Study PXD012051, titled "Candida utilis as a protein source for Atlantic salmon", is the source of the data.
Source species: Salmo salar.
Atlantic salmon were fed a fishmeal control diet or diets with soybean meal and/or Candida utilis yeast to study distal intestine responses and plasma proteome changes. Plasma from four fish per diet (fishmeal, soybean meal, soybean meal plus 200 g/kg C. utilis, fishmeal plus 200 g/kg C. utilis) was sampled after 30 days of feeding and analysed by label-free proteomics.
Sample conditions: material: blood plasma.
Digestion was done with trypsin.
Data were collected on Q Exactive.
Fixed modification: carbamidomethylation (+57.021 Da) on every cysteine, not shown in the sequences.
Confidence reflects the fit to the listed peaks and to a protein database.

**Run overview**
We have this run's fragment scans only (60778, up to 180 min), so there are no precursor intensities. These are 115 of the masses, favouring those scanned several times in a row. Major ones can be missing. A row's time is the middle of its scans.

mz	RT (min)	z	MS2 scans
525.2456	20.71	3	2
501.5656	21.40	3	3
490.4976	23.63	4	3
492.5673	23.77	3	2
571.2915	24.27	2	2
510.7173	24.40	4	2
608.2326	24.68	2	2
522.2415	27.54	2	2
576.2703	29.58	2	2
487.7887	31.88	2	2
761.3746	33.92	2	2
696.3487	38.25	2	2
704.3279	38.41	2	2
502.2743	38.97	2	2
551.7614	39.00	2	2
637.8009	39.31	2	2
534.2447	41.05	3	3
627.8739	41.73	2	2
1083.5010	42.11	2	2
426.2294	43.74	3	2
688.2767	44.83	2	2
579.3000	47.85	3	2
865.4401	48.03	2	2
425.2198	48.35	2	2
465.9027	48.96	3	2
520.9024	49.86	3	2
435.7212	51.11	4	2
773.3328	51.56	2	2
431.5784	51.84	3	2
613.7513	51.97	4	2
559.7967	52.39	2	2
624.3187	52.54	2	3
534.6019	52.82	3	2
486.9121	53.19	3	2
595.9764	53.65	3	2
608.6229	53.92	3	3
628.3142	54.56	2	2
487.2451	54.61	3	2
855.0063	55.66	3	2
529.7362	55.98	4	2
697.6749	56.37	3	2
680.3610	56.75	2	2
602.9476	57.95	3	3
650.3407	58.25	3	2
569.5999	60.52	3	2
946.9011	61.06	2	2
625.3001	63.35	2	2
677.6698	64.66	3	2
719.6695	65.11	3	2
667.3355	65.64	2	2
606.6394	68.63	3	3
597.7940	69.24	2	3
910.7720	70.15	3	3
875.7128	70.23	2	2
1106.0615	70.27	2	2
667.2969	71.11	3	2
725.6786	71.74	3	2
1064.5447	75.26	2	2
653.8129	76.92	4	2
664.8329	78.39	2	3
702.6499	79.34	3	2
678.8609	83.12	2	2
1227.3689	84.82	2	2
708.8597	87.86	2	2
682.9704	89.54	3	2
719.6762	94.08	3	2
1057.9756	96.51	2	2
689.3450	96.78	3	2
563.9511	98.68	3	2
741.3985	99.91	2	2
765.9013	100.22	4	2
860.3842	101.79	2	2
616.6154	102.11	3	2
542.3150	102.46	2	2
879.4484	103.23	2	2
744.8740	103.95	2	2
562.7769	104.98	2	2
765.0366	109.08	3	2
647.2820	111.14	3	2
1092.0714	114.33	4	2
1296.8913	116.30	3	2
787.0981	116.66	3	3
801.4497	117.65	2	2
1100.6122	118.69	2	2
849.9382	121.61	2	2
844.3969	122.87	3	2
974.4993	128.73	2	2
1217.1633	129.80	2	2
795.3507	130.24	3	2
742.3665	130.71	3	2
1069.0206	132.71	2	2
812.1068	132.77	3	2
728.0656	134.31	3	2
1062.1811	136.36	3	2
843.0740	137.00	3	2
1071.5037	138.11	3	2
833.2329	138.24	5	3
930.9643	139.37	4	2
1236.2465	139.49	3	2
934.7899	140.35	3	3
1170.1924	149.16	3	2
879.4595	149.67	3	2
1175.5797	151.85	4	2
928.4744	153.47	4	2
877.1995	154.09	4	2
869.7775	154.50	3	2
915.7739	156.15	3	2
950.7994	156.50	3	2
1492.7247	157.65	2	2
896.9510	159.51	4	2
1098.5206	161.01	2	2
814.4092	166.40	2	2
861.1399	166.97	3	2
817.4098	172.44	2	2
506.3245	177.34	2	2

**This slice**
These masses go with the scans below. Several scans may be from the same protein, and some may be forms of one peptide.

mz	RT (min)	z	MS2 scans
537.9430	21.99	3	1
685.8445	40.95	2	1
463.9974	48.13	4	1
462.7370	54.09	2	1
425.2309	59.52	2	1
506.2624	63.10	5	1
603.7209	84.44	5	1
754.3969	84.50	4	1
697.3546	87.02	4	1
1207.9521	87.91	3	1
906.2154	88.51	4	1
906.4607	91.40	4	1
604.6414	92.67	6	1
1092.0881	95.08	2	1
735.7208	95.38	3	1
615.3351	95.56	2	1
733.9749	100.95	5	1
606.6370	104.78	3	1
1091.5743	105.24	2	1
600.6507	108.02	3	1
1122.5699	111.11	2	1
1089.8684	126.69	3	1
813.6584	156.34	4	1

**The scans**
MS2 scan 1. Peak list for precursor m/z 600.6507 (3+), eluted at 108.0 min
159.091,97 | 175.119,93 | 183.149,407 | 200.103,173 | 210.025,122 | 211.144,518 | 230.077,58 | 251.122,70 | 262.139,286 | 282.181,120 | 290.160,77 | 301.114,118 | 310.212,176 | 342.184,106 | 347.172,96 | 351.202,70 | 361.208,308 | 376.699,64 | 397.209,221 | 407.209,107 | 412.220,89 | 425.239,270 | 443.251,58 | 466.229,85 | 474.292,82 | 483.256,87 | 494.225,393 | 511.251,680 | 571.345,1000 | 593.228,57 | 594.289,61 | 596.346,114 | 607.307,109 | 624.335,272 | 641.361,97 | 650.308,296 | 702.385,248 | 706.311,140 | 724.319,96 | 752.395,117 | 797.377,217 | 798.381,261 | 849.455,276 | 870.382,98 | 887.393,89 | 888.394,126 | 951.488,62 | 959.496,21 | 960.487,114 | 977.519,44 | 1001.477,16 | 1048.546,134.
Best candidate: PIADNLQAQFMPLVDK [0.99]
From: Type-4 ice-structuring protein LS-12 (AFP4, B5XDA4)
Matched peaks: 262.139 = y2; 361.208 = y3; 474.292 = y4; 571.345 = y5; 702.385 = y6; 849.455 = y7; 977.519 = y8; 1048.546 = y9; 211.144 = b2; 282.181 = b3; 397.209 = b4; 511.251 = b5; 624.335 = b6; 752.395 = b7; 951.488 = b9; 959.496 = y8-H2O; 960.487 = y8-NH3; 494.225 = b5-NH3; 607.307 = b6-NH3; 183.149 = a2; 483.256 = a5; 200.103 = int QA; 230.077 = int DN; 301.114 = int ADN; 310.212 = int PLV; 342.184 = int MPL; 347.172 = int AQF; 425.239 = int PLVD

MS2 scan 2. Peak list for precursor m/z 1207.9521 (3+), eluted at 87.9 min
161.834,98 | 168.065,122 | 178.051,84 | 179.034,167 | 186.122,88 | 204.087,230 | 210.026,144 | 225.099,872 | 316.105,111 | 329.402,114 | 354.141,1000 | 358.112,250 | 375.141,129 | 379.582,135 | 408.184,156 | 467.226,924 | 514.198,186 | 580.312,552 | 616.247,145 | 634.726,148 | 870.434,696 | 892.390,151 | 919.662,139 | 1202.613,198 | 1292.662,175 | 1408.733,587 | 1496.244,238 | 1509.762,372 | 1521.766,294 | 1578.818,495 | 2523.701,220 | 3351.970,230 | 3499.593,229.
Best candidate: SHELISQAQGYLEEGKTQITPLTDKIQEHAEK [0.60]
From: Type-4 ice-structuring protein LS-12 (AFP4, B5XDA4), if the peptide is right
Matched peaks: 1408.733 = y12; 1509.762 = y13; 1521.766 = y27^2; 225.099 = b2; 354.141 = b3; 467.226 = b4; 580.312 = b5; 186.122 = int GK

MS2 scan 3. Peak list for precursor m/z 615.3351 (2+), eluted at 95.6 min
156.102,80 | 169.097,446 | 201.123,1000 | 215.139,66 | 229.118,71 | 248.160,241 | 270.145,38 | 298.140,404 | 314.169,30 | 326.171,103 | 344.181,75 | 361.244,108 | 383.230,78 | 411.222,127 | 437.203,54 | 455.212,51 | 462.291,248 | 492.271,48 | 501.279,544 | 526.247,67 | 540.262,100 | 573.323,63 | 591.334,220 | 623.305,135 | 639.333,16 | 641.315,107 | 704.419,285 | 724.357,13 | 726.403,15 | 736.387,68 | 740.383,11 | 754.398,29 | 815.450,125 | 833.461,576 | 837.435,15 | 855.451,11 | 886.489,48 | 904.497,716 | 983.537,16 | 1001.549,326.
Best candidate: DIPAEIETLTK [0.99]
From: Type-4 ice-structuring protein LS-12 (AFP4, B5XDA4)
Matched peaks: 248.160 = y2; 361.244 = y3; 462.291 = y4; 591.334 = y5; 704.419 = y6; 833.461 = y7; 904.497 = y8; 1001.549 = y9; 501.279 = y9^2; 229.118 = b2; 326.171 = b3; 526.247 = b5; 639.333 = b6; 573.323 = y5-H2O; 815.450 = y7-H2O; 886.489 = y8-H2O; 983.537 = y9-H2O; 492.271 = y9-H2O^2; 201.123 = a2; 169.097 = int PA; 215.139 = int TL; 298.140 = int PAE; 314.169 = int AEI; 344.181 = int IET; 411.222 = int IPAE; 540.262 = int PAEIE; 641.315 = int PAEIET

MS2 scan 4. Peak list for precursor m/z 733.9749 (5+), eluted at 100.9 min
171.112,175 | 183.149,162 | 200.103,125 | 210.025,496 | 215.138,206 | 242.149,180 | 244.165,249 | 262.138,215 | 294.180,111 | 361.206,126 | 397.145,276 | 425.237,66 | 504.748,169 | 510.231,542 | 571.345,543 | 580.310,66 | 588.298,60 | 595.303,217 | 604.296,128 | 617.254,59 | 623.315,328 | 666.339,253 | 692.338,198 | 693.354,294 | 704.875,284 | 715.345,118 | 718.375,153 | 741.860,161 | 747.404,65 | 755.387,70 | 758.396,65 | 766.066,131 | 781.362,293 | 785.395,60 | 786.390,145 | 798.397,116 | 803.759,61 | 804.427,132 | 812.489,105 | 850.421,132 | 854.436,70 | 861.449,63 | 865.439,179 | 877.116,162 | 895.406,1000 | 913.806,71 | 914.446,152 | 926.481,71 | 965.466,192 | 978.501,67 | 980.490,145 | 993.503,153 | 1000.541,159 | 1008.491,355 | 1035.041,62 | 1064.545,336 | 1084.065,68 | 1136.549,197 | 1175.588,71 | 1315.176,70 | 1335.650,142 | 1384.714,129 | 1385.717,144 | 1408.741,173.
Best candidate: (+43.01)-SHELISQAQGYLEEGKTEITPLTDKIQEHAEK [0.35]
From: Type-4 ice-structuring protein LS-12 (AFP4, B5XDA4) (or a close relative), if the peptide is right
Matched peaks: 854.436 = y7; 1408.741 = y12; 704.875 = y12^2; 1084.065 = y19^2; 766.066 = y20^3; 803.759 = y21^3; 1315.176 = y23^2; 877.116 = y23^3; 397.145 = b3; 510.231 = b4; 623.315 = b5; 692.338 = b6-H2O

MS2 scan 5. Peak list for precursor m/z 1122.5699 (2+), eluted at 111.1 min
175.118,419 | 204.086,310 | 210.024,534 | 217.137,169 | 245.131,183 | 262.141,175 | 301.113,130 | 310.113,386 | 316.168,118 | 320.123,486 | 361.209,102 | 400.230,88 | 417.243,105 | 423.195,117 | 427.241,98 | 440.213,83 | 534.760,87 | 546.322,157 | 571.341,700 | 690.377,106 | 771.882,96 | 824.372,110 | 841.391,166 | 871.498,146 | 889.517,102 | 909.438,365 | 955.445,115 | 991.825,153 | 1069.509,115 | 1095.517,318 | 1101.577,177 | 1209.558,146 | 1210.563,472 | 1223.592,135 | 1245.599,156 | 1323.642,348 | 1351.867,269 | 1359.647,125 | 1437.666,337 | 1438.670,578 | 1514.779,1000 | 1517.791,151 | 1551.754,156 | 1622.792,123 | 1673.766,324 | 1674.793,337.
Best candidate: (+43.01)-QVRPMADNLQAQFMPLVDK [0.35]
From: a variant or close relative of Type-4 ice-structuring protein LS-12 (AFP4, B5XDA4), if the peptide is right
Matched peaks: 262.141 = y2; 361.209 = y3; 571.341 = y5; 909.438 = y16^2; 427.241 = b3; 841.391 = b7; 955.445 = b8; 534.760 = b9^2; 771.882 = b13^2; 1673.766 = b14; 824.372 = b7-NH3; 301.113 = int ADN

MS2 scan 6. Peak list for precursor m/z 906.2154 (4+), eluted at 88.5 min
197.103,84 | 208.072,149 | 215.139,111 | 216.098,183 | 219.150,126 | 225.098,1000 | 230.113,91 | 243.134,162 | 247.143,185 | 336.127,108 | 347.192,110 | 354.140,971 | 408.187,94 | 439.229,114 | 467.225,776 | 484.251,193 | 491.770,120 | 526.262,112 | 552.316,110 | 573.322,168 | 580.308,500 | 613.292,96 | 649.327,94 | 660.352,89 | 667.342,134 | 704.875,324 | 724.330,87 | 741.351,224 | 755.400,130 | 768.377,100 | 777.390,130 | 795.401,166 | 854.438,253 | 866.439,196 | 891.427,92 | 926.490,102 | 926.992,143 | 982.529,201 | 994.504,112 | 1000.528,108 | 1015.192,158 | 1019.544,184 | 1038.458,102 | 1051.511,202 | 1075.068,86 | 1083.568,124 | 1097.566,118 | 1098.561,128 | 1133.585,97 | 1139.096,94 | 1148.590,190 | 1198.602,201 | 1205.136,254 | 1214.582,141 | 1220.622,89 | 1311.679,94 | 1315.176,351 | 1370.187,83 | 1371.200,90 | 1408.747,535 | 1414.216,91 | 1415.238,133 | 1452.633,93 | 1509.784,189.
Best candidate: SHELISQAQGYLEEGKTQITPLTDKIQEHAEK [0.99]
From: Type-4 ice-structuring protein LS-12 (AFP4, B5XDA4)
Matched peaks: 347.192 = y3; 484.251 = y4; 613.292 = y5; 741.351 = y6; 854.438 = y7; 982.529 = y8; 491.770 = y8^2; 1097.566 = y9; 1198.602 = y10; 1311.679 = y11; 1408.747 = y12; 704.875 = y12^2; 1509.784 = y13; 755.400 = y13^2; 926.490 = y16^2; 1083.568 = y19^2; 1414.216 = y25^2; 225.098 = b2; 354.140 = b3; 467.225 = b4; 580.308 = b5; 667.342 = b6; 795.401 = b7; 866.439 = b8; 994.504 = b9; 1051.511 = b10; 526.262 = b10^2; 1214.582 = b11; 724.330 = y6-NH3; 1075.068 = y19-NH3^2; 1139.096 = y20-H2O^2; 1370.187 = y24-NH3^2; 336.127 = b3-H2O; 649.327 = b6-H2O; 777.390 = b7-H2O; 1098.561 = b20-H2O^2; 197.103 = a2; 439.229 = a4; 552.316 = a5; 215.139 = int IT; 216.098 = int SQ; 230.113 = int TQ; 243.134 = int EL; 926.992 = y16^2 M+1

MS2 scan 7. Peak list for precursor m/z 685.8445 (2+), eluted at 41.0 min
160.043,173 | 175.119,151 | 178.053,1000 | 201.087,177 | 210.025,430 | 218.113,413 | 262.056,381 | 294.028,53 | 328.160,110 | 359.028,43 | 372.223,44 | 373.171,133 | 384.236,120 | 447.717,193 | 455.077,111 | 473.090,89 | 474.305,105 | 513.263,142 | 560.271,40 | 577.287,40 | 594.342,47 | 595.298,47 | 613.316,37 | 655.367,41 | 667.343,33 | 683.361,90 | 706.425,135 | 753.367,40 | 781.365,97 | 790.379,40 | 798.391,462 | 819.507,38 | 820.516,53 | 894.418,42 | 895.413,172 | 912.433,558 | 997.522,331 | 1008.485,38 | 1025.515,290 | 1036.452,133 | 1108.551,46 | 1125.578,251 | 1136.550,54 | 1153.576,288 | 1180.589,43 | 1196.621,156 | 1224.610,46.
Best candidate: QVRPMADNLQAQ [0.99]
From: a variant or close relative of Type-4 ice-structuring protein LS-12 (AFP4, B5XDA4)
Matched peaks: 218.113 = y2; 384.236 = b3; 683.361 = b6; 798.391 = b7; 912.433 = b8; 1025.515 = b9; 513.263 = b9^2; 1153.576 = b10; 577.287 = b10^2; 1224.610 = b11; 201.087 = y2-NH3; 328.160 = y3-H2O; 595.298 = b5-NH3; 781.365 = b7-NH3; 894.418 = b8-H2O; 895.413 = b8-NH3; 447.717 = b8-H2O^2; 1008.485 = b9-NH3; 1136.550 = b10-NH3; 655.367 = a6; 997.522 = a9; 1125.578 = a10; 1196.621 = a11

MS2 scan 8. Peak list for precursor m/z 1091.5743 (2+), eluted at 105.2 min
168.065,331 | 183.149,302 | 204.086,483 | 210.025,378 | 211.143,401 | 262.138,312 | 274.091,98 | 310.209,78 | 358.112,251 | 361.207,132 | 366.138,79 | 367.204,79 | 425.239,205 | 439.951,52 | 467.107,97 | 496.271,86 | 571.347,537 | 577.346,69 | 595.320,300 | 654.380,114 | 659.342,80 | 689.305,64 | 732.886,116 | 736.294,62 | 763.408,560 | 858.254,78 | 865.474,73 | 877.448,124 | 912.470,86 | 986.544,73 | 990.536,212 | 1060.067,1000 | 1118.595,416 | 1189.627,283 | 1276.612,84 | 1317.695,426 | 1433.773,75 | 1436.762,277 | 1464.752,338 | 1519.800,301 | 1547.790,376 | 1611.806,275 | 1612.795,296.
Relative to scan 1, the neutral mass is about 382.20 Da heavier. Shared peaks include that scan's y2, y3 and y5.
Best candidate: (-17.03)-QVRPIADNLQAQFM(+15.99)PLVDK [0.99]
From: Type-4 ice-structuring protein LS-12 (AFP4, B5XDA4)
Matched peaks: 262.138 = y2; 361.207 = y3; 571.347 = y5; 367.204 = b3; 577.346 = b5; 763.408 = b7; 877.448 = b8; 990.536 = b9; 1118.595 = b10; 1189.627 = b11; 595.320 = b11^2; 1317.695 = b12; 659.342 = b12^2; 1464.752 = b13; 732.886 = b13^2; 1611.806 = b14; 654.380 = y6-CH4SO; 1547.790 = b14-CH4SO; 1436.762 = a13; 183.149 = int PI-CO; 211.143 = int PI; 310.209 = int PLV; 425.239 = int PLVD

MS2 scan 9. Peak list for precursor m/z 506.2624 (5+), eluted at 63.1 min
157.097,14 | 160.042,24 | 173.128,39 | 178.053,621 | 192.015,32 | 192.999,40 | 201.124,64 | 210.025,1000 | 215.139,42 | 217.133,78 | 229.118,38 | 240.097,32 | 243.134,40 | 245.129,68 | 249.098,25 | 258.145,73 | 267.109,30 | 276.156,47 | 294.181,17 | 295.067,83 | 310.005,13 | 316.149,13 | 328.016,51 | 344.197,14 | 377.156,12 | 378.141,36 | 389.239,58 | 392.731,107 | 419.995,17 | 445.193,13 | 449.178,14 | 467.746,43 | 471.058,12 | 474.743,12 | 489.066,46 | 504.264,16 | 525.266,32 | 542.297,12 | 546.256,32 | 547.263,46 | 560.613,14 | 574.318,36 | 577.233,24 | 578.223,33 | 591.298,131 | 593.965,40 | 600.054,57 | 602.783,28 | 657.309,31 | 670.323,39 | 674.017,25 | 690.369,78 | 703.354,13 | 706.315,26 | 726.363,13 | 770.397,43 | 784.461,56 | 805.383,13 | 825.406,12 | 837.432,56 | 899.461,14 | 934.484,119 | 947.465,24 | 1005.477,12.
Best candidate: IQEHAEKIQEQMKPFVSDIEK [0.90]
From: Type-4 ice-structuring protein LS-12 (AFP4, B5XDA4)
Matched peaks: 276.156 = y2; 389.239 = y3; 504.264 = y4; 591.298 = y5; 690.369 = y6; 837.432 = y7; 934.484 = y8; 467.746 = y8^2; 674.017 = y17^3; 258.145 = y2-H2O

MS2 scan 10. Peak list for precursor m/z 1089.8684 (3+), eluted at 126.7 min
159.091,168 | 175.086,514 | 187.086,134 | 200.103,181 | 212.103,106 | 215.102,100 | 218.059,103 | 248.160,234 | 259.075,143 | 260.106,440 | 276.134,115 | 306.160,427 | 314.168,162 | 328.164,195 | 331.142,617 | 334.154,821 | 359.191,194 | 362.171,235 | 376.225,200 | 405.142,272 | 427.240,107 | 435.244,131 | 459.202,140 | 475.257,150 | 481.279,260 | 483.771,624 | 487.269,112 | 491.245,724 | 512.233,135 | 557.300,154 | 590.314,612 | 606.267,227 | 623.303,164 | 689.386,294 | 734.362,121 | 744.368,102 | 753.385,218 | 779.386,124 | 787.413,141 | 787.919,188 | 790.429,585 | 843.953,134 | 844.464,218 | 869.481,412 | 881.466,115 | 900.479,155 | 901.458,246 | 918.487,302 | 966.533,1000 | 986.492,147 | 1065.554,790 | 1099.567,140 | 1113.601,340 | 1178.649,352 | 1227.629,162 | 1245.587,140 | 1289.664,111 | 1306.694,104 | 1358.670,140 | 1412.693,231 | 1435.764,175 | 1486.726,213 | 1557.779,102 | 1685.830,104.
Best candidate: MQAQFKPLADDLQAQM(+15.99)EQLFQTVVDQTK [0.99]
From: Type-4 ice-structuring protein LS-12 (AFP4, B5XDA4)
Matched peaks: 248.160 = y2; 376.225 = y3; 491.245 = y4; 590.314 = y5; 689.386 = y6; 790.429 = y7; 918.487 = y8; 1065.554 = y9; 1178.649 = y10; 1306.694 = y11; 1435.764 = y12; 260.106 = b2; 331.142 = b3; 459.202 = b4; 606.267 = b5; 734.362 = b6; 1245.587 = b11; 623.303 = b11^2; 1358.670 = b12; 1486.726 = b13; 1557.779 = b14; 779.386 = b14^2; 1685.830 = b15; 359.191 = y3-NH3; 900.479 = y8-H2O; 901.458 = y8-NH3; 1289.664 = y11-NH3; 200.103 = int QA; 215.102 = int VD; 276.134 = int QF; 314.168 = int VVD; 328.164 = int QAQ; 405.142 = int QM(+15.99)E; 512.233 = int PLADD

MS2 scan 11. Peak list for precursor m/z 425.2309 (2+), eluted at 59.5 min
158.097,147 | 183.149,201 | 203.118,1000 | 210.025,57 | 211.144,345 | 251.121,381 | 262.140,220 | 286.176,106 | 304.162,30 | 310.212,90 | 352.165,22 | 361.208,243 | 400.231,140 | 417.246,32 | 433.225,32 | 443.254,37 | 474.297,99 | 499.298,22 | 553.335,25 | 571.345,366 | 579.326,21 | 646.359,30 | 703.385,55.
Against scan 1, the neutral mass is about 950.48 Da lighter. The peaks in common include scan 1's y2, y3, y4 and y5.
Best candidate: FMPLVDK [0.98]
From: Type-4 ice-structuring protein LS-12 (AFP4, B5XDA4)
Matched peaks: 262.140 = y2; 361.208 = y3; 474.297 = y4; 571.345 = y5; 286.176 = y5^2; 553.335 = y5-H2O; 251.121 = a2; 310.212 = int PLV

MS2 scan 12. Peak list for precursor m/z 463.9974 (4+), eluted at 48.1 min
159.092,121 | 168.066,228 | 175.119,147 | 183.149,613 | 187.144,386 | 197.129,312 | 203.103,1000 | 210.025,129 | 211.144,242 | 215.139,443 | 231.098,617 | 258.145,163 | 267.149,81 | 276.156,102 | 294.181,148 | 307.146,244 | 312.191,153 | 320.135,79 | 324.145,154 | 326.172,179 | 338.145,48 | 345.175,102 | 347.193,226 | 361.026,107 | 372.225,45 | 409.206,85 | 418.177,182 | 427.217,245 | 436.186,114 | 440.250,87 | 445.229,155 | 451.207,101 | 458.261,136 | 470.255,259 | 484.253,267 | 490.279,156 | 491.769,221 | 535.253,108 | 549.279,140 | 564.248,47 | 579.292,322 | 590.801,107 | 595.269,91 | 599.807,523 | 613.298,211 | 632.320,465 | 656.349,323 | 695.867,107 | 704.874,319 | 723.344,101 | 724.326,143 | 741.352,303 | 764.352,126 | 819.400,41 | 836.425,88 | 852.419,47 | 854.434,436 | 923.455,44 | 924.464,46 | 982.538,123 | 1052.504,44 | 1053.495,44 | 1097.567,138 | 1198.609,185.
Best candidate: TEITPLTDKIQEHAEK [0.99]
From: Type-4 ice-structuring protein LS-12 (AFP4, B5XDA4) (or a close relative)
Matched peaks: 276.156 = y2; 347.193 = y3; 484.253 = y4; 613.298 = y5; 741.352 = y6; 854.434 = y7; 982.538 = y8; 491.769 = y8^2; 1097.567 = y9; 549.279 = y9^2; 1198.609 = y10; 599.807 = y10^2; 656.349 = y11^2; 704.874 = y12^2; 470.255 = y12^3; 231.098 = b2; 445.229 = b4; 258.145 = y2-H2O; 723.344 = y6-H2O; 724.326 = y6-NH3; 836.425 = y7-H2O; 590.801 = y10-H2O^2; 695.867 = y12-H2O^2; 326.172 = b3-H2O; 427.217 = b4-H2O; 203.103 = a2; 183.149 = int PL-CO; 187.144 = int IT-CO; 197.129 = int IT-H2O; 211.144 = int PL; 215.139 = int IT; 294.181 = int ITP-H2O; 312.191 = int ITP; 320.135 = int EHA-H2O; 338.145 = int EHA; 345.175 = int TDK; 458.261 = int LTDK

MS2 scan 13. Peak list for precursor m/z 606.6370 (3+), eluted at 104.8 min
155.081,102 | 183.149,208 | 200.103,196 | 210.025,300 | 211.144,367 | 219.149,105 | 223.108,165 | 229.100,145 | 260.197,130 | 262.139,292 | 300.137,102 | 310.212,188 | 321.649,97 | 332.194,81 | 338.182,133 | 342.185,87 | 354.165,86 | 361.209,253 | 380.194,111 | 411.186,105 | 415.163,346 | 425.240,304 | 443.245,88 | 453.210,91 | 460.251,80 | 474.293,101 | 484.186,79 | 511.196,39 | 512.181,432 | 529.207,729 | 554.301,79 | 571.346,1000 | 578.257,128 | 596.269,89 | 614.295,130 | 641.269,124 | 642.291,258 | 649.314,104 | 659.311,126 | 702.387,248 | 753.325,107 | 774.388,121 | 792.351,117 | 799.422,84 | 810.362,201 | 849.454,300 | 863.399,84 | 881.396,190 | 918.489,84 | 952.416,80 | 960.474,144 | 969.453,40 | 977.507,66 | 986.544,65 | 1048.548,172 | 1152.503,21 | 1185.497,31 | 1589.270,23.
Relative to scan 11, the neutral mass is about 968.44 Da heavier. Recurring here: scan 11's y2, y3, y4 and y5.
Best candidate: PMADNLQAQFMPLVDK [0.99]
From: a variant or close relative of Type-4 ice-structuring protein LS-12 (AFP4, B5XDA4)
Matched peaks: 262.139 = y2; 361.209 = y3; 474.293 = y4; 571.346 = y5; 702.387 = y6; 849.454 = y7; 977.507 = y8; 1048.548 = y9; 229.100 = b2; 300.137 = b3; 415.163 = b4; 529.207 = b5; 642.291 = b6; 969.453 = b9; 511.196 = b5-H2O; 512.181 = b5-NH3; 753.325 = b7-NH3; 952.416 = b9-NH3; 614.295 = a6; 183.149 = int PL-CO; 200.103 = int QA; 211.144 = int PL; 310.212 = int PLV; 342.185 = int MPL; 425.240 = int PLVD

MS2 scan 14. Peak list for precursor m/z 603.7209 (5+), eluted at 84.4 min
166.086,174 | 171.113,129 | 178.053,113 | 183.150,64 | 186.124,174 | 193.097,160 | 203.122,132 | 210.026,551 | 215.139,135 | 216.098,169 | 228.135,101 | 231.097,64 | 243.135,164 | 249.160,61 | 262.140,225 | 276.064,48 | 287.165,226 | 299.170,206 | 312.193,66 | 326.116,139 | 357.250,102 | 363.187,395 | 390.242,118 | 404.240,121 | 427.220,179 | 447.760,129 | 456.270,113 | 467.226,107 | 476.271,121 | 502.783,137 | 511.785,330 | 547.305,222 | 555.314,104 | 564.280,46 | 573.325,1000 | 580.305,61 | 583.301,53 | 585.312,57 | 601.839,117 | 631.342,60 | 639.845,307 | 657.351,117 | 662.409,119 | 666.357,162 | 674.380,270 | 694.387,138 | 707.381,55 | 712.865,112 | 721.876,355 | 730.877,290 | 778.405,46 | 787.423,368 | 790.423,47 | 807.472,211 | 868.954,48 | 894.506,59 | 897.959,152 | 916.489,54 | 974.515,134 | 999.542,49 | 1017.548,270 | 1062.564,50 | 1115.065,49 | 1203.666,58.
Best candidate: VKSHELISQAQGYLEEGKTEITPLTDK [0.99]
From: Type-4 ice-structuring protein LS-12 (AFP4, B5XDA4) (or a close relative)
Matched peaks: 262.140 = y2; 363.187 = y3; 476.271 = y4; 573.325 = y5; 287.165 = y5^2; 1017.548 = y9; 601.839 = y11^2; 666.357 = y12^2; 730.877 = y13^2; 787.423 = y14^2; 868.954 = y15^2; 694.387 = b6; 807.472 = b7; 404.240 = b7^2; 894.506 = b8; 447.760 = b8^2; 511.785 = b9^2; 547.305 = b10^2; 639.845 = b12^2; 555.314 = y5-H2O; 657.351 = y6-NH3; 999.542 = y9-H2O; 721.876 = y13-H2O^2; 564.280 = b5-NH3; 502.783 = b9-H2O^2; 712.865 = b13-NH3^2; 897.959 = b16-H2O^2; 186.124 = int GK; 215.139 = int IT; 216.098 = int SQ; 231.097 = int TE; 243.135 = int EL; 312.193 = int ITP; 427.220 = int PLTD; 467.226 = int SHEL

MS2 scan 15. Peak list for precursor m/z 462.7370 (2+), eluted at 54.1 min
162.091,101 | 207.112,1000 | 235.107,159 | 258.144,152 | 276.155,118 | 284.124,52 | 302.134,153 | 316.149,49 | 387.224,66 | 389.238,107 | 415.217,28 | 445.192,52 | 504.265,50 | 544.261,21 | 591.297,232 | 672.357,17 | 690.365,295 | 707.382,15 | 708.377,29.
Best candidate: SFVSDIEK [0.99]
From: a variant or close relative of Type-4 ice-structuring protein LS-12 (AFP4, B5XDA4)
Matched peaks: 276.155 = y2; 389.238 = y3; 504.265 = y4; 591.297 = y5; 690.365 = y6; 235.107 = b2; 258.144 = y2-H2O; 672.357 = y6-H2O; 207.112 = a2; 284.124 = int VSD-H2O; 302.134 = int VSD; 316.149 = int SDI; 415.217 = int VSDI; 445.192 = int SDIE

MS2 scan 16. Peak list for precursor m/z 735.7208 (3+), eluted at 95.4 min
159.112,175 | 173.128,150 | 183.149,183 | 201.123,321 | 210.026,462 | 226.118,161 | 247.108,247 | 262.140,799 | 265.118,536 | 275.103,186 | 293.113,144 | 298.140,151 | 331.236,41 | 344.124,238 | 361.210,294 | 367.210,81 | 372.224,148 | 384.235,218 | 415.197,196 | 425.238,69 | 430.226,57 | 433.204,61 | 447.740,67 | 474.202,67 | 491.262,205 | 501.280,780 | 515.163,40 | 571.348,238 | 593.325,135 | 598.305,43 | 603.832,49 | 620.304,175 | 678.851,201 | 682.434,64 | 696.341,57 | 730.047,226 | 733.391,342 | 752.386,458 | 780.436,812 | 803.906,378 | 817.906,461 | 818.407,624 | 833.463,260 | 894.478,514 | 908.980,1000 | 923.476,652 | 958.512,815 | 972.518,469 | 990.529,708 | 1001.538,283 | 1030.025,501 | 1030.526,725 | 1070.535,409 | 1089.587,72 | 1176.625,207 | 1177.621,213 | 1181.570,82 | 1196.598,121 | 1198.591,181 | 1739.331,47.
Best candidate: no confident match

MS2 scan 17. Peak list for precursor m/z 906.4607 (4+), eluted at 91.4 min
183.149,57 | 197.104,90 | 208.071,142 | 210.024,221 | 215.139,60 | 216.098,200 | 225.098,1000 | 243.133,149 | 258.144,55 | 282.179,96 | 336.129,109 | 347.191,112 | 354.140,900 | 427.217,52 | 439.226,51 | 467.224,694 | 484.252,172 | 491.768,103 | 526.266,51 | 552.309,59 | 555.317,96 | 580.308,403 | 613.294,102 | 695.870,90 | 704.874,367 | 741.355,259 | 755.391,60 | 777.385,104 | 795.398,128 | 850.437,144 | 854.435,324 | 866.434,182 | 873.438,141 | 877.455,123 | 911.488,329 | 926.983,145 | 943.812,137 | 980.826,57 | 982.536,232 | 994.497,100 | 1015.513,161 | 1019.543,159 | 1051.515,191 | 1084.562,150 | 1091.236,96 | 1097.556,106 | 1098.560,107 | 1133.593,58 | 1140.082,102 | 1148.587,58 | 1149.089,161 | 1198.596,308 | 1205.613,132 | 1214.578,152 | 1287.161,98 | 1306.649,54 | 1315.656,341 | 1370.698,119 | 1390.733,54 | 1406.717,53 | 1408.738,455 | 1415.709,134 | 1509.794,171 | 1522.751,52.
Against scan 12, the neutral mass is about 1769.85 Da heavier. Recurring here: scan 12's y5, y6, y7, y8, y8^2, y9, y10 and y12^2.
Best candidate: SHELISQAQGYLEEGKTEITPLTDKIQEHAEK [0.99]
From: Type-4 ice-structuring protein LS-12 (AFP4, B5XDA4) (or a close relative)
Matched peaks: 347.191 = y3; 484.252 = y4; 613.294 = y5; 741.355 = y6; 854.435 = y7; 982.536 = y8; 491.768 = y8^2; 1097.556 = y9; 1198.596 = y10; 1408.738 = y12; 704.874 = y12^2; 1509.794 = y13; 755.391 = y13^2; 926.983 = y16^2; 1019.543 = y18^2; 1148.587 = y20^2; 1133.593 = y30^3; 850.437 = y30^4; 225.098 = b2; 354.140 = b3; 467.224 = b4; 580.308 = b5; 795.398 = b7; 866.434 = b8; 994.497 = b9; 1051.515 = b10; 526.266 = b10^2; 1214.578 = b11; 258.144 = y2-H2O; 1390.733 = y12-H2O; 695.870 = y12-H2O^2; 1140.082 = y20-NH3^2; 1306.649 = y23-NH3^2; 1370.698 = y24-NH3^2; 336.129 = b3-H2O; 777.385 = b7-H2O; 197.104 = a2; 552.309 = a5; 215.139 = int IT; 216.098 = int SQ; 243.133 = int EL; 427.217 = int PLTD; 555.317 = int PLTDK; 1098.560 = y9 M+1

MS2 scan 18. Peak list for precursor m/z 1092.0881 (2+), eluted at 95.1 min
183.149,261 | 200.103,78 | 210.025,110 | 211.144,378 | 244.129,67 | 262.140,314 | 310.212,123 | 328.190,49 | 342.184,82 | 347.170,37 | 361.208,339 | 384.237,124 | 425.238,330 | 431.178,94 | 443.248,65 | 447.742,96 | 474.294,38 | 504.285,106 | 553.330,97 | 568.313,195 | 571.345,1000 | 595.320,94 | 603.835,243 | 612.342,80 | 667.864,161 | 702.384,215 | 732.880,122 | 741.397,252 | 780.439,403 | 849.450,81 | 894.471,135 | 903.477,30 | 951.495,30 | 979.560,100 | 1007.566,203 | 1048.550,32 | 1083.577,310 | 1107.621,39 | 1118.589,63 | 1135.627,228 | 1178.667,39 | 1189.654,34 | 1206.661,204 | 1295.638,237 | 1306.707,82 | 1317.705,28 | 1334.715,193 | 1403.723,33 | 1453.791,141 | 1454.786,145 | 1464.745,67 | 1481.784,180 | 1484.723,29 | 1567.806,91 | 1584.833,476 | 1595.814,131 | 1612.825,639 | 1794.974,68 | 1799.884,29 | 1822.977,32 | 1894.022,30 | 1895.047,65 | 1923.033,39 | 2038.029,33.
Relative to scan 1, this peptide measures about 383.23 Da heavier. Recurring here: that scan's y2, y3, y4, y5, y6, y7 and y9. Shifted by that mass: scan 1's b4 to 780.439 (b7 here), b5 to 894.471 (b8 here), b6 to 1007.566 (b9 here), b7 to 1135.627 (b10 here), b9 to 1334.715 (b12 here).
Best candidate: QVRPIADNLQAQFMPLVDK [0.99]
From: Type-4 ice-structuring protein LS-12 (AFP4, B5XDA4)
Matched peaks: 262.140 = y2; 361.208 = y3; 474.294 = y4; 571.345 = y5; 702.384 = y6; 849.450 = y7; 1048.550 = y9; 1403.723 = y12; 384.237 = b3; 780.439 = b7; 894.471 = b8; 1007.566 = b9; 504.285 = b9^2; 1135.627 = b10; 568.313 = b10^2; 1206.661 = b11; 603.835 = b11^2; 1334.715 = b12; 667.864 = b12^2; 1481.784 = b13; 741.397 = b13^2; 1612.825 = b14; 1822.977 = b16; 244.129 = y2-H2O; 553.330 = y5-H2O; 1118.589 = b10-NH3; 595.320 = b11-NH3^2; 1317.705 = b12-NH3; 1464.745 = b13-NH3; 732.880 = b13-NH3^2; 1595.814 = b14-NH3; 903.477 = b16-NH3^2; 1107.621 = a10; 1178.667 = a11; 1453.791 = a13; 1584.833 = a14; 1794.974 = a16; 1083.577 = parent-NH3^2; 183.149 = int PI-CO; 200.103 = int QA; 211.144 = int PI; 310.212 = int PLV; 342.184 = int MPL; 347.170 = int AQF; 425.238 = int PLVD; 1454.786 = a13 M+1

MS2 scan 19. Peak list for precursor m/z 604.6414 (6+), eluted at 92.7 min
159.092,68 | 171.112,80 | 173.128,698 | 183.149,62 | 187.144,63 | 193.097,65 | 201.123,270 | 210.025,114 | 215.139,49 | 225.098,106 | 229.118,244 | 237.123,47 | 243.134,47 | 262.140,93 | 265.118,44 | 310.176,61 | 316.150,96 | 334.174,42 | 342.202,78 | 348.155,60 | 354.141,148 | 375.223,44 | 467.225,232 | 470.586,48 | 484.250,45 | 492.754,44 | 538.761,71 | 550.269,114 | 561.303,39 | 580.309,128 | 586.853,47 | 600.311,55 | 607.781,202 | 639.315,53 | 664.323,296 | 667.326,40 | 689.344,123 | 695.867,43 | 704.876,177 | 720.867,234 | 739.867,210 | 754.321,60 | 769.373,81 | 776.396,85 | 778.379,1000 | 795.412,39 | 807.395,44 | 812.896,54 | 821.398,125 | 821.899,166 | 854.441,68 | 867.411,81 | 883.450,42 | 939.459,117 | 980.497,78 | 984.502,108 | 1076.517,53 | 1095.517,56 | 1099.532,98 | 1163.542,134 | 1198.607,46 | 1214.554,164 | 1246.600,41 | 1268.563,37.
The same neutral mass as scan 17, in a different charge state. Recurring here: that scan's b2, b3, b4, b5, y4, y7, y10 and y12^2.
Best candidate: SHELISQAQGYLEEGKTEITPLTDKIQEHAEK [0.90]
From: Type-4 ice-structuring protein LS-12 (AFP4, B5XDA4) (or a close relative)
Matched peaks: 484.250 = y4; 854.441 = y7; 1198.607 = y10; 704.876 = y12^2; 225.098 = b2; 354.141 = b3; 467.225 = b4; 580.309 = b5; 334.174 = b6^2; 695.867 = y12-H2O^2; 778.379 = b7-NH3; 1099.532 = b20-NH3^2

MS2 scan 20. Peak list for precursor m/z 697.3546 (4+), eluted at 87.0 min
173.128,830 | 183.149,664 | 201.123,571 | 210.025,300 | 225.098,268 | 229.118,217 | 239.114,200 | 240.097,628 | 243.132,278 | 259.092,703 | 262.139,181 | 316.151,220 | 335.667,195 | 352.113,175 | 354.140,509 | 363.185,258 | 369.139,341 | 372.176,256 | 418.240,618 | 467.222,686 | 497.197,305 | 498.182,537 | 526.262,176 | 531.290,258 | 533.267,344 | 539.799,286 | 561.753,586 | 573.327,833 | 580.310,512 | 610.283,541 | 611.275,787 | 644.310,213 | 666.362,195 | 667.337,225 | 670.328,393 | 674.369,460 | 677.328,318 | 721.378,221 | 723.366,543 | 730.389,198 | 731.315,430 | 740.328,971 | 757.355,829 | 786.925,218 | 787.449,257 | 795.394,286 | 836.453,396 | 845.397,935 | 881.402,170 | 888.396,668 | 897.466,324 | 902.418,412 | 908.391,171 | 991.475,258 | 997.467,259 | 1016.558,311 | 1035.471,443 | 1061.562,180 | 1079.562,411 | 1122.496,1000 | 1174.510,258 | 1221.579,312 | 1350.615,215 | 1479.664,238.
Against scan 6, the neutral mass is about 835.44 Da lighter. The peaks in common include that scan's b2, b3, b4, b5, b6, b7 and b10^2.
Best candidate: SHELISQAQGYLEEGKTQITPLTDK [0.90]
From: Type-4 ice-structuring protein LS-12 (AFP4, B5XDA4)
Matched peaks: 262.139 = y2; 363.185 = y3; 573.327 = y5; 674.369 = y6; 787.449 = y7; 1016.558 = y9; 730.389 = y13^2; 786.925 = y14^2; 225.098 = b2; 354.140 = b3; 467.222 = b4; 580.310 = b5; 667.337 = b6; 795.394 = b7; 526.262 = b10^2; 721.378 = y13-H2O^2; 991.475 = b18-H2O^2; 372.176 = int LEE
Looks chimeric with: QQEELLLKNPIEEVSFMSHDKDR [z=4] - 418.240 = y3; 533.267 = y4; 670.328 = y5; 757.355 = y6; 888.396 = y7; 1122.496 = y9

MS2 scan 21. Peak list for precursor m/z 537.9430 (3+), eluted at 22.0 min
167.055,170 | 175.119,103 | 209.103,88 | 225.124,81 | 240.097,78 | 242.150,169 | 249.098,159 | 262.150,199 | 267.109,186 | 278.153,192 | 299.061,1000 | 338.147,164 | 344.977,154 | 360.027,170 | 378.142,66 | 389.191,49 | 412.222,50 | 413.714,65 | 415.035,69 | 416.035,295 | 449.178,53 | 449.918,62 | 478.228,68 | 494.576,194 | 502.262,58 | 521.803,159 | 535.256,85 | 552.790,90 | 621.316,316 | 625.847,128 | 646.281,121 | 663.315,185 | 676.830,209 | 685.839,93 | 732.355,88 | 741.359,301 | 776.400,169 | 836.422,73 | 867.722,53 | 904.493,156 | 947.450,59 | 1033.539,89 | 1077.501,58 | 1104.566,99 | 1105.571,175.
Best candidate: IQEHAEKIQEQMK [0.99]
From: Type-4 ice-structuring protein LS-12 (AFP4, B5XDA4)
Matched peaks: 278.153 = y2; 535.256 = y4; 663.315 = y5; 776.400 = y6; 904.493 = y7; 1033.539 = y8; 1104.566 = y9; 552.790 = y9^2; 621.316 = y10^2; 685.839 = y11^2; 242.150 = b2; 836.422 = b7; 389.191 = y3-NH3; 646.281 = y5-NH3; 676.830 = y11-H2O^2; 741.359 = y12-NH3^2; 225.124 = b2-NH3; 338.147 = int EHA

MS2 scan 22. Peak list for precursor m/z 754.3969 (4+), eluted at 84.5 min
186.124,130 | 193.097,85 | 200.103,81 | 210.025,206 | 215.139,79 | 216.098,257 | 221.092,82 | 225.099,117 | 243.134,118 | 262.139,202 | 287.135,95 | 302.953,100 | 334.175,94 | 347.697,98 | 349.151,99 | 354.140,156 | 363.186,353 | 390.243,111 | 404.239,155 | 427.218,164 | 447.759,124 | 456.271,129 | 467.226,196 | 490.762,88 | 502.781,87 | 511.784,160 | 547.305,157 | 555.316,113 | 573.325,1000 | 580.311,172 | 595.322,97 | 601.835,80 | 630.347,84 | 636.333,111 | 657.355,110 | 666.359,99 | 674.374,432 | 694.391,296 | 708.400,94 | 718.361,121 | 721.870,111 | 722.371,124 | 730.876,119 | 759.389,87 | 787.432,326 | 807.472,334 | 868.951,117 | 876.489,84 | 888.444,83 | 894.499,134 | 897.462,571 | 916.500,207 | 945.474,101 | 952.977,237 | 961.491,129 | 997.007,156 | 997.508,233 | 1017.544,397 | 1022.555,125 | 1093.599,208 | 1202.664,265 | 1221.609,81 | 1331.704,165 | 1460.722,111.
The same neutral mass as scan 14, at another charge and at about the same time. The peaks in common include that scan's y2, y3, y5, y9, y11^2, y12^2, y13^2 and y15^2.
Best candidate: VKSHELISQAQGYLEEGKTEITPLTDK [0.99]
From: Type-4 ice-structuring protein LS-12 (AFP4, B5XDA4) (or a close relative)
Matched peaks: 262.139 = y2; 363.186 = y3; 573.325 = y5; 674.374 = y6; 916.500 = y8; 1017.544 = y9; 1202.664 = y11; 601.835 = y11^2; 1331.704 = y12; 666.359 = y12^2; 730.876 = y13^2; 868.951 = y15^2; 897.462 = y16^2; 961.491 = y17^2; 997.007 = y18^2; 694.391 = b6; 347.697 = b6^2; 807.472 = b7; 404.239 = b7^2; 894.499 = b8; 447.759 = b8^2; 1022.555 = b9; 511.784 = b9^2; 1093.599 = b10; 547.305 = b10^2; 555.316 = y5-H2O; 721.870 = y13-H2O^2; 722.371 = y13-NH3^2; 952.977 = y17-NH3^2; 876.489 = b8-H2O; 502.781 = b9-H2O^2; 186.124 = int GK; 193.097 = int GY-CO; 200.103 = int QA; 215.139 = int IT; 216.098 = int SQ; 221.092 = int GY; 225.099 = int SH; 243.134 = int EL; 287.135 = int SQA; 334.175 = int GYL; 349.151 = int QGY; 354.140 = int SHE; 427.218 = int PLTD; 467.226 = int SHEL; 997.508 = y18^2 M+1

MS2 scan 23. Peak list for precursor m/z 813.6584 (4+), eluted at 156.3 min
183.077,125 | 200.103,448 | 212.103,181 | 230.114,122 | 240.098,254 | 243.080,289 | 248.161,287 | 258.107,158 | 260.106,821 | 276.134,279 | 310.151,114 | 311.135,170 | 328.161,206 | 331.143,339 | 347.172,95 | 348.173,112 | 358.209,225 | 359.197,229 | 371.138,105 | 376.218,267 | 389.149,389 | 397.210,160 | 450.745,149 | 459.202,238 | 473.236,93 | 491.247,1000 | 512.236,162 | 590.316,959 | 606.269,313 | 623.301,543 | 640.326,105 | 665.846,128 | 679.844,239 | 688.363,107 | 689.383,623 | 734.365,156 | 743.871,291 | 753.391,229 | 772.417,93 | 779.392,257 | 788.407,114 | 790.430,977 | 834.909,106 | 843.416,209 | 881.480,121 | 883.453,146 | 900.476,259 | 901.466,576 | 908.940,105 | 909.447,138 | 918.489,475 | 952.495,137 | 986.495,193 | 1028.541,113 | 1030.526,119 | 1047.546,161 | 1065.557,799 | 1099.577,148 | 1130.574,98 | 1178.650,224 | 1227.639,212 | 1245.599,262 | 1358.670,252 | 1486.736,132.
Compared with scan 10, the neutral mass is about 15.98 Da lighter. Shared peaks include that scan's y3, y4, y5, y6, y7, y8, y9 and y10.
Best candidate: MQAQFKPLADDLQAQMEQLFQTVVDQTK [0.99]
From: Type-4 ice-structuring protein LS-12 (AFP4, B5XDA4)
Matched peaks: 248.161 = y2; 376.218 = y3; 491.247 = y4; 590.316 = y5; 689.383 = y6; 790.430 = y7; 918.489 = y8; 1065.557 = y9; 1178.650 = y10; 260.106 = b2; 331.143 = b3; 459.202 = b4; 606.269 = b5; 734.365 = b6; 1130.574 = b10; 1245.599 = b11; 623.301 = b11^2; 1358.670 = b12; 679.844 = b12^2; 1486.736 = b13; 743.871 = b13^2; 779.392 = b14^2; 843.416 = b15^2; 908.940 = b16^2; 358.209 = y3-H2O; 473.236 = y4-H2O; 772.417 = y7-H2O; 900.476 = y8-H2O; 901.466 = y8-NH3; 450.745 = y8-H2O^2; 1047.546 = y9-H2O; 243.080 = b2-NH3; 834.909 = b15-NH3^2; 200.103 = int QA; 212.103 = int QT-H2O; 230.114 = int QT; 240.098 = int EQ-H2O; 258.107 = int EQ; 276.134 = int QF; 328.161 = int QAQ; 347.172 = int AQF; 371.138 = int QME-H2O; 389.149 = int QME; 397.210 = int PLAD; 512.236 = int PLADD; 909.447 = b16^2 M+1

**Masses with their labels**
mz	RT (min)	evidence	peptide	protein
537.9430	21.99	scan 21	IQEHAEKIQEQMK	AFP4
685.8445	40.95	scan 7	QVRPMADNLQAQ	a variant or close relative of AFP4
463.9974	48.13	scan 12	TEITPLTDKIQEHAEK	AFP4 (or a close relative)
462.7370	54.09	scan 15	SFVSDIEK	a variant or close relative of AFP4
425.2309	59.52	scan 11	FMPLVDK	AFP4
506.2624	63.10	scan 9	IQEHAEKIQEQMKPFVSDIEK	AFP4
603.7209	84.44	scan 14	VKSHELISQAQGYLEEGKTEITPLTDK	AFP4 (or a close relative)
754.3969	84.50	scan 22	VKSHELISQAQGYLEEGKTEITPLTDK	AFP4 (or a close relative)
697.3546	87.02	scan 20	SHELISQAQGYLEEGKTQITPLTDK	AFP4
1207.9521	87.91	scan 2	SHELISQAQGYLEEGKTQITPLTDKIQEHAEK (uncertain)	AFP4, if the peptide is right
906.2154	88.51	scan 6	SHELISQAQGYLEEGKTQITPLTDKIQEHAEK	AFP4
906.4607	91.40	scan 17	SHELISQAQGYLEEGKTEITPLTDKIQEHAEK	AFP4 (or a close relative)
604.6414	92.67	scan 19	SHELISQAQGYLEEGKTEITPLTDKIQEHAEK	AFP4 (or a close relative)
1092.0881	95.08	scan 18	QVRPIADNLQAQFMPLVDK	AFP4
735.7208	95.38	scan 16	unknown	-
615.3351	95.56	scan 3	DIPAEIETLTK	AFP4
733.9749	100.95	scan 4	(+43.01)-SHELISQAQGYLEEGKTEITPLTDKIQEHAEK (only a guess)	AFP4 (or a close relative), if the peptide is right
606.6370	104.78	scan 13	PMADNLQAQFMPLVDK	a variant or close relative of AFP4
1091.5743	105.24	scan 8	(-17.03)-QVRPIADNLQAQFM(+15.99)PLVDK	AFP4
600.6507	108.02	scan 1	PIADNLQAQFMPLVDK	AFP4
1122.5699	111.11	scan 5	(+43.01)-QVRPMADNLQAQFMPLVDK (only a guess)	a variant or close relative of AFP4, if the peptide is right
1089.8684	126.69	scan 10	MQAQFKPLADDLQAQM(+15.99)EQLFQTVVDQTK	AFP4
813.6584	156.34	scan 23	MQAQFKPLADDLQAQMEQLFQTVVDQTK	AFP4

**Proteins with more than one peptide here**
- Scans 1, 3, 6, 7, 8, 9, 10, 11, 12, 13, 14, 15, 17, 18, 19, 20, 21, 22 and 23: 15 peptides of Type-4 ice-structuring protein LS-12 (AFP4, B5XDA4) or of its close relatives. Scans 2, 4 and 5 may belong here too.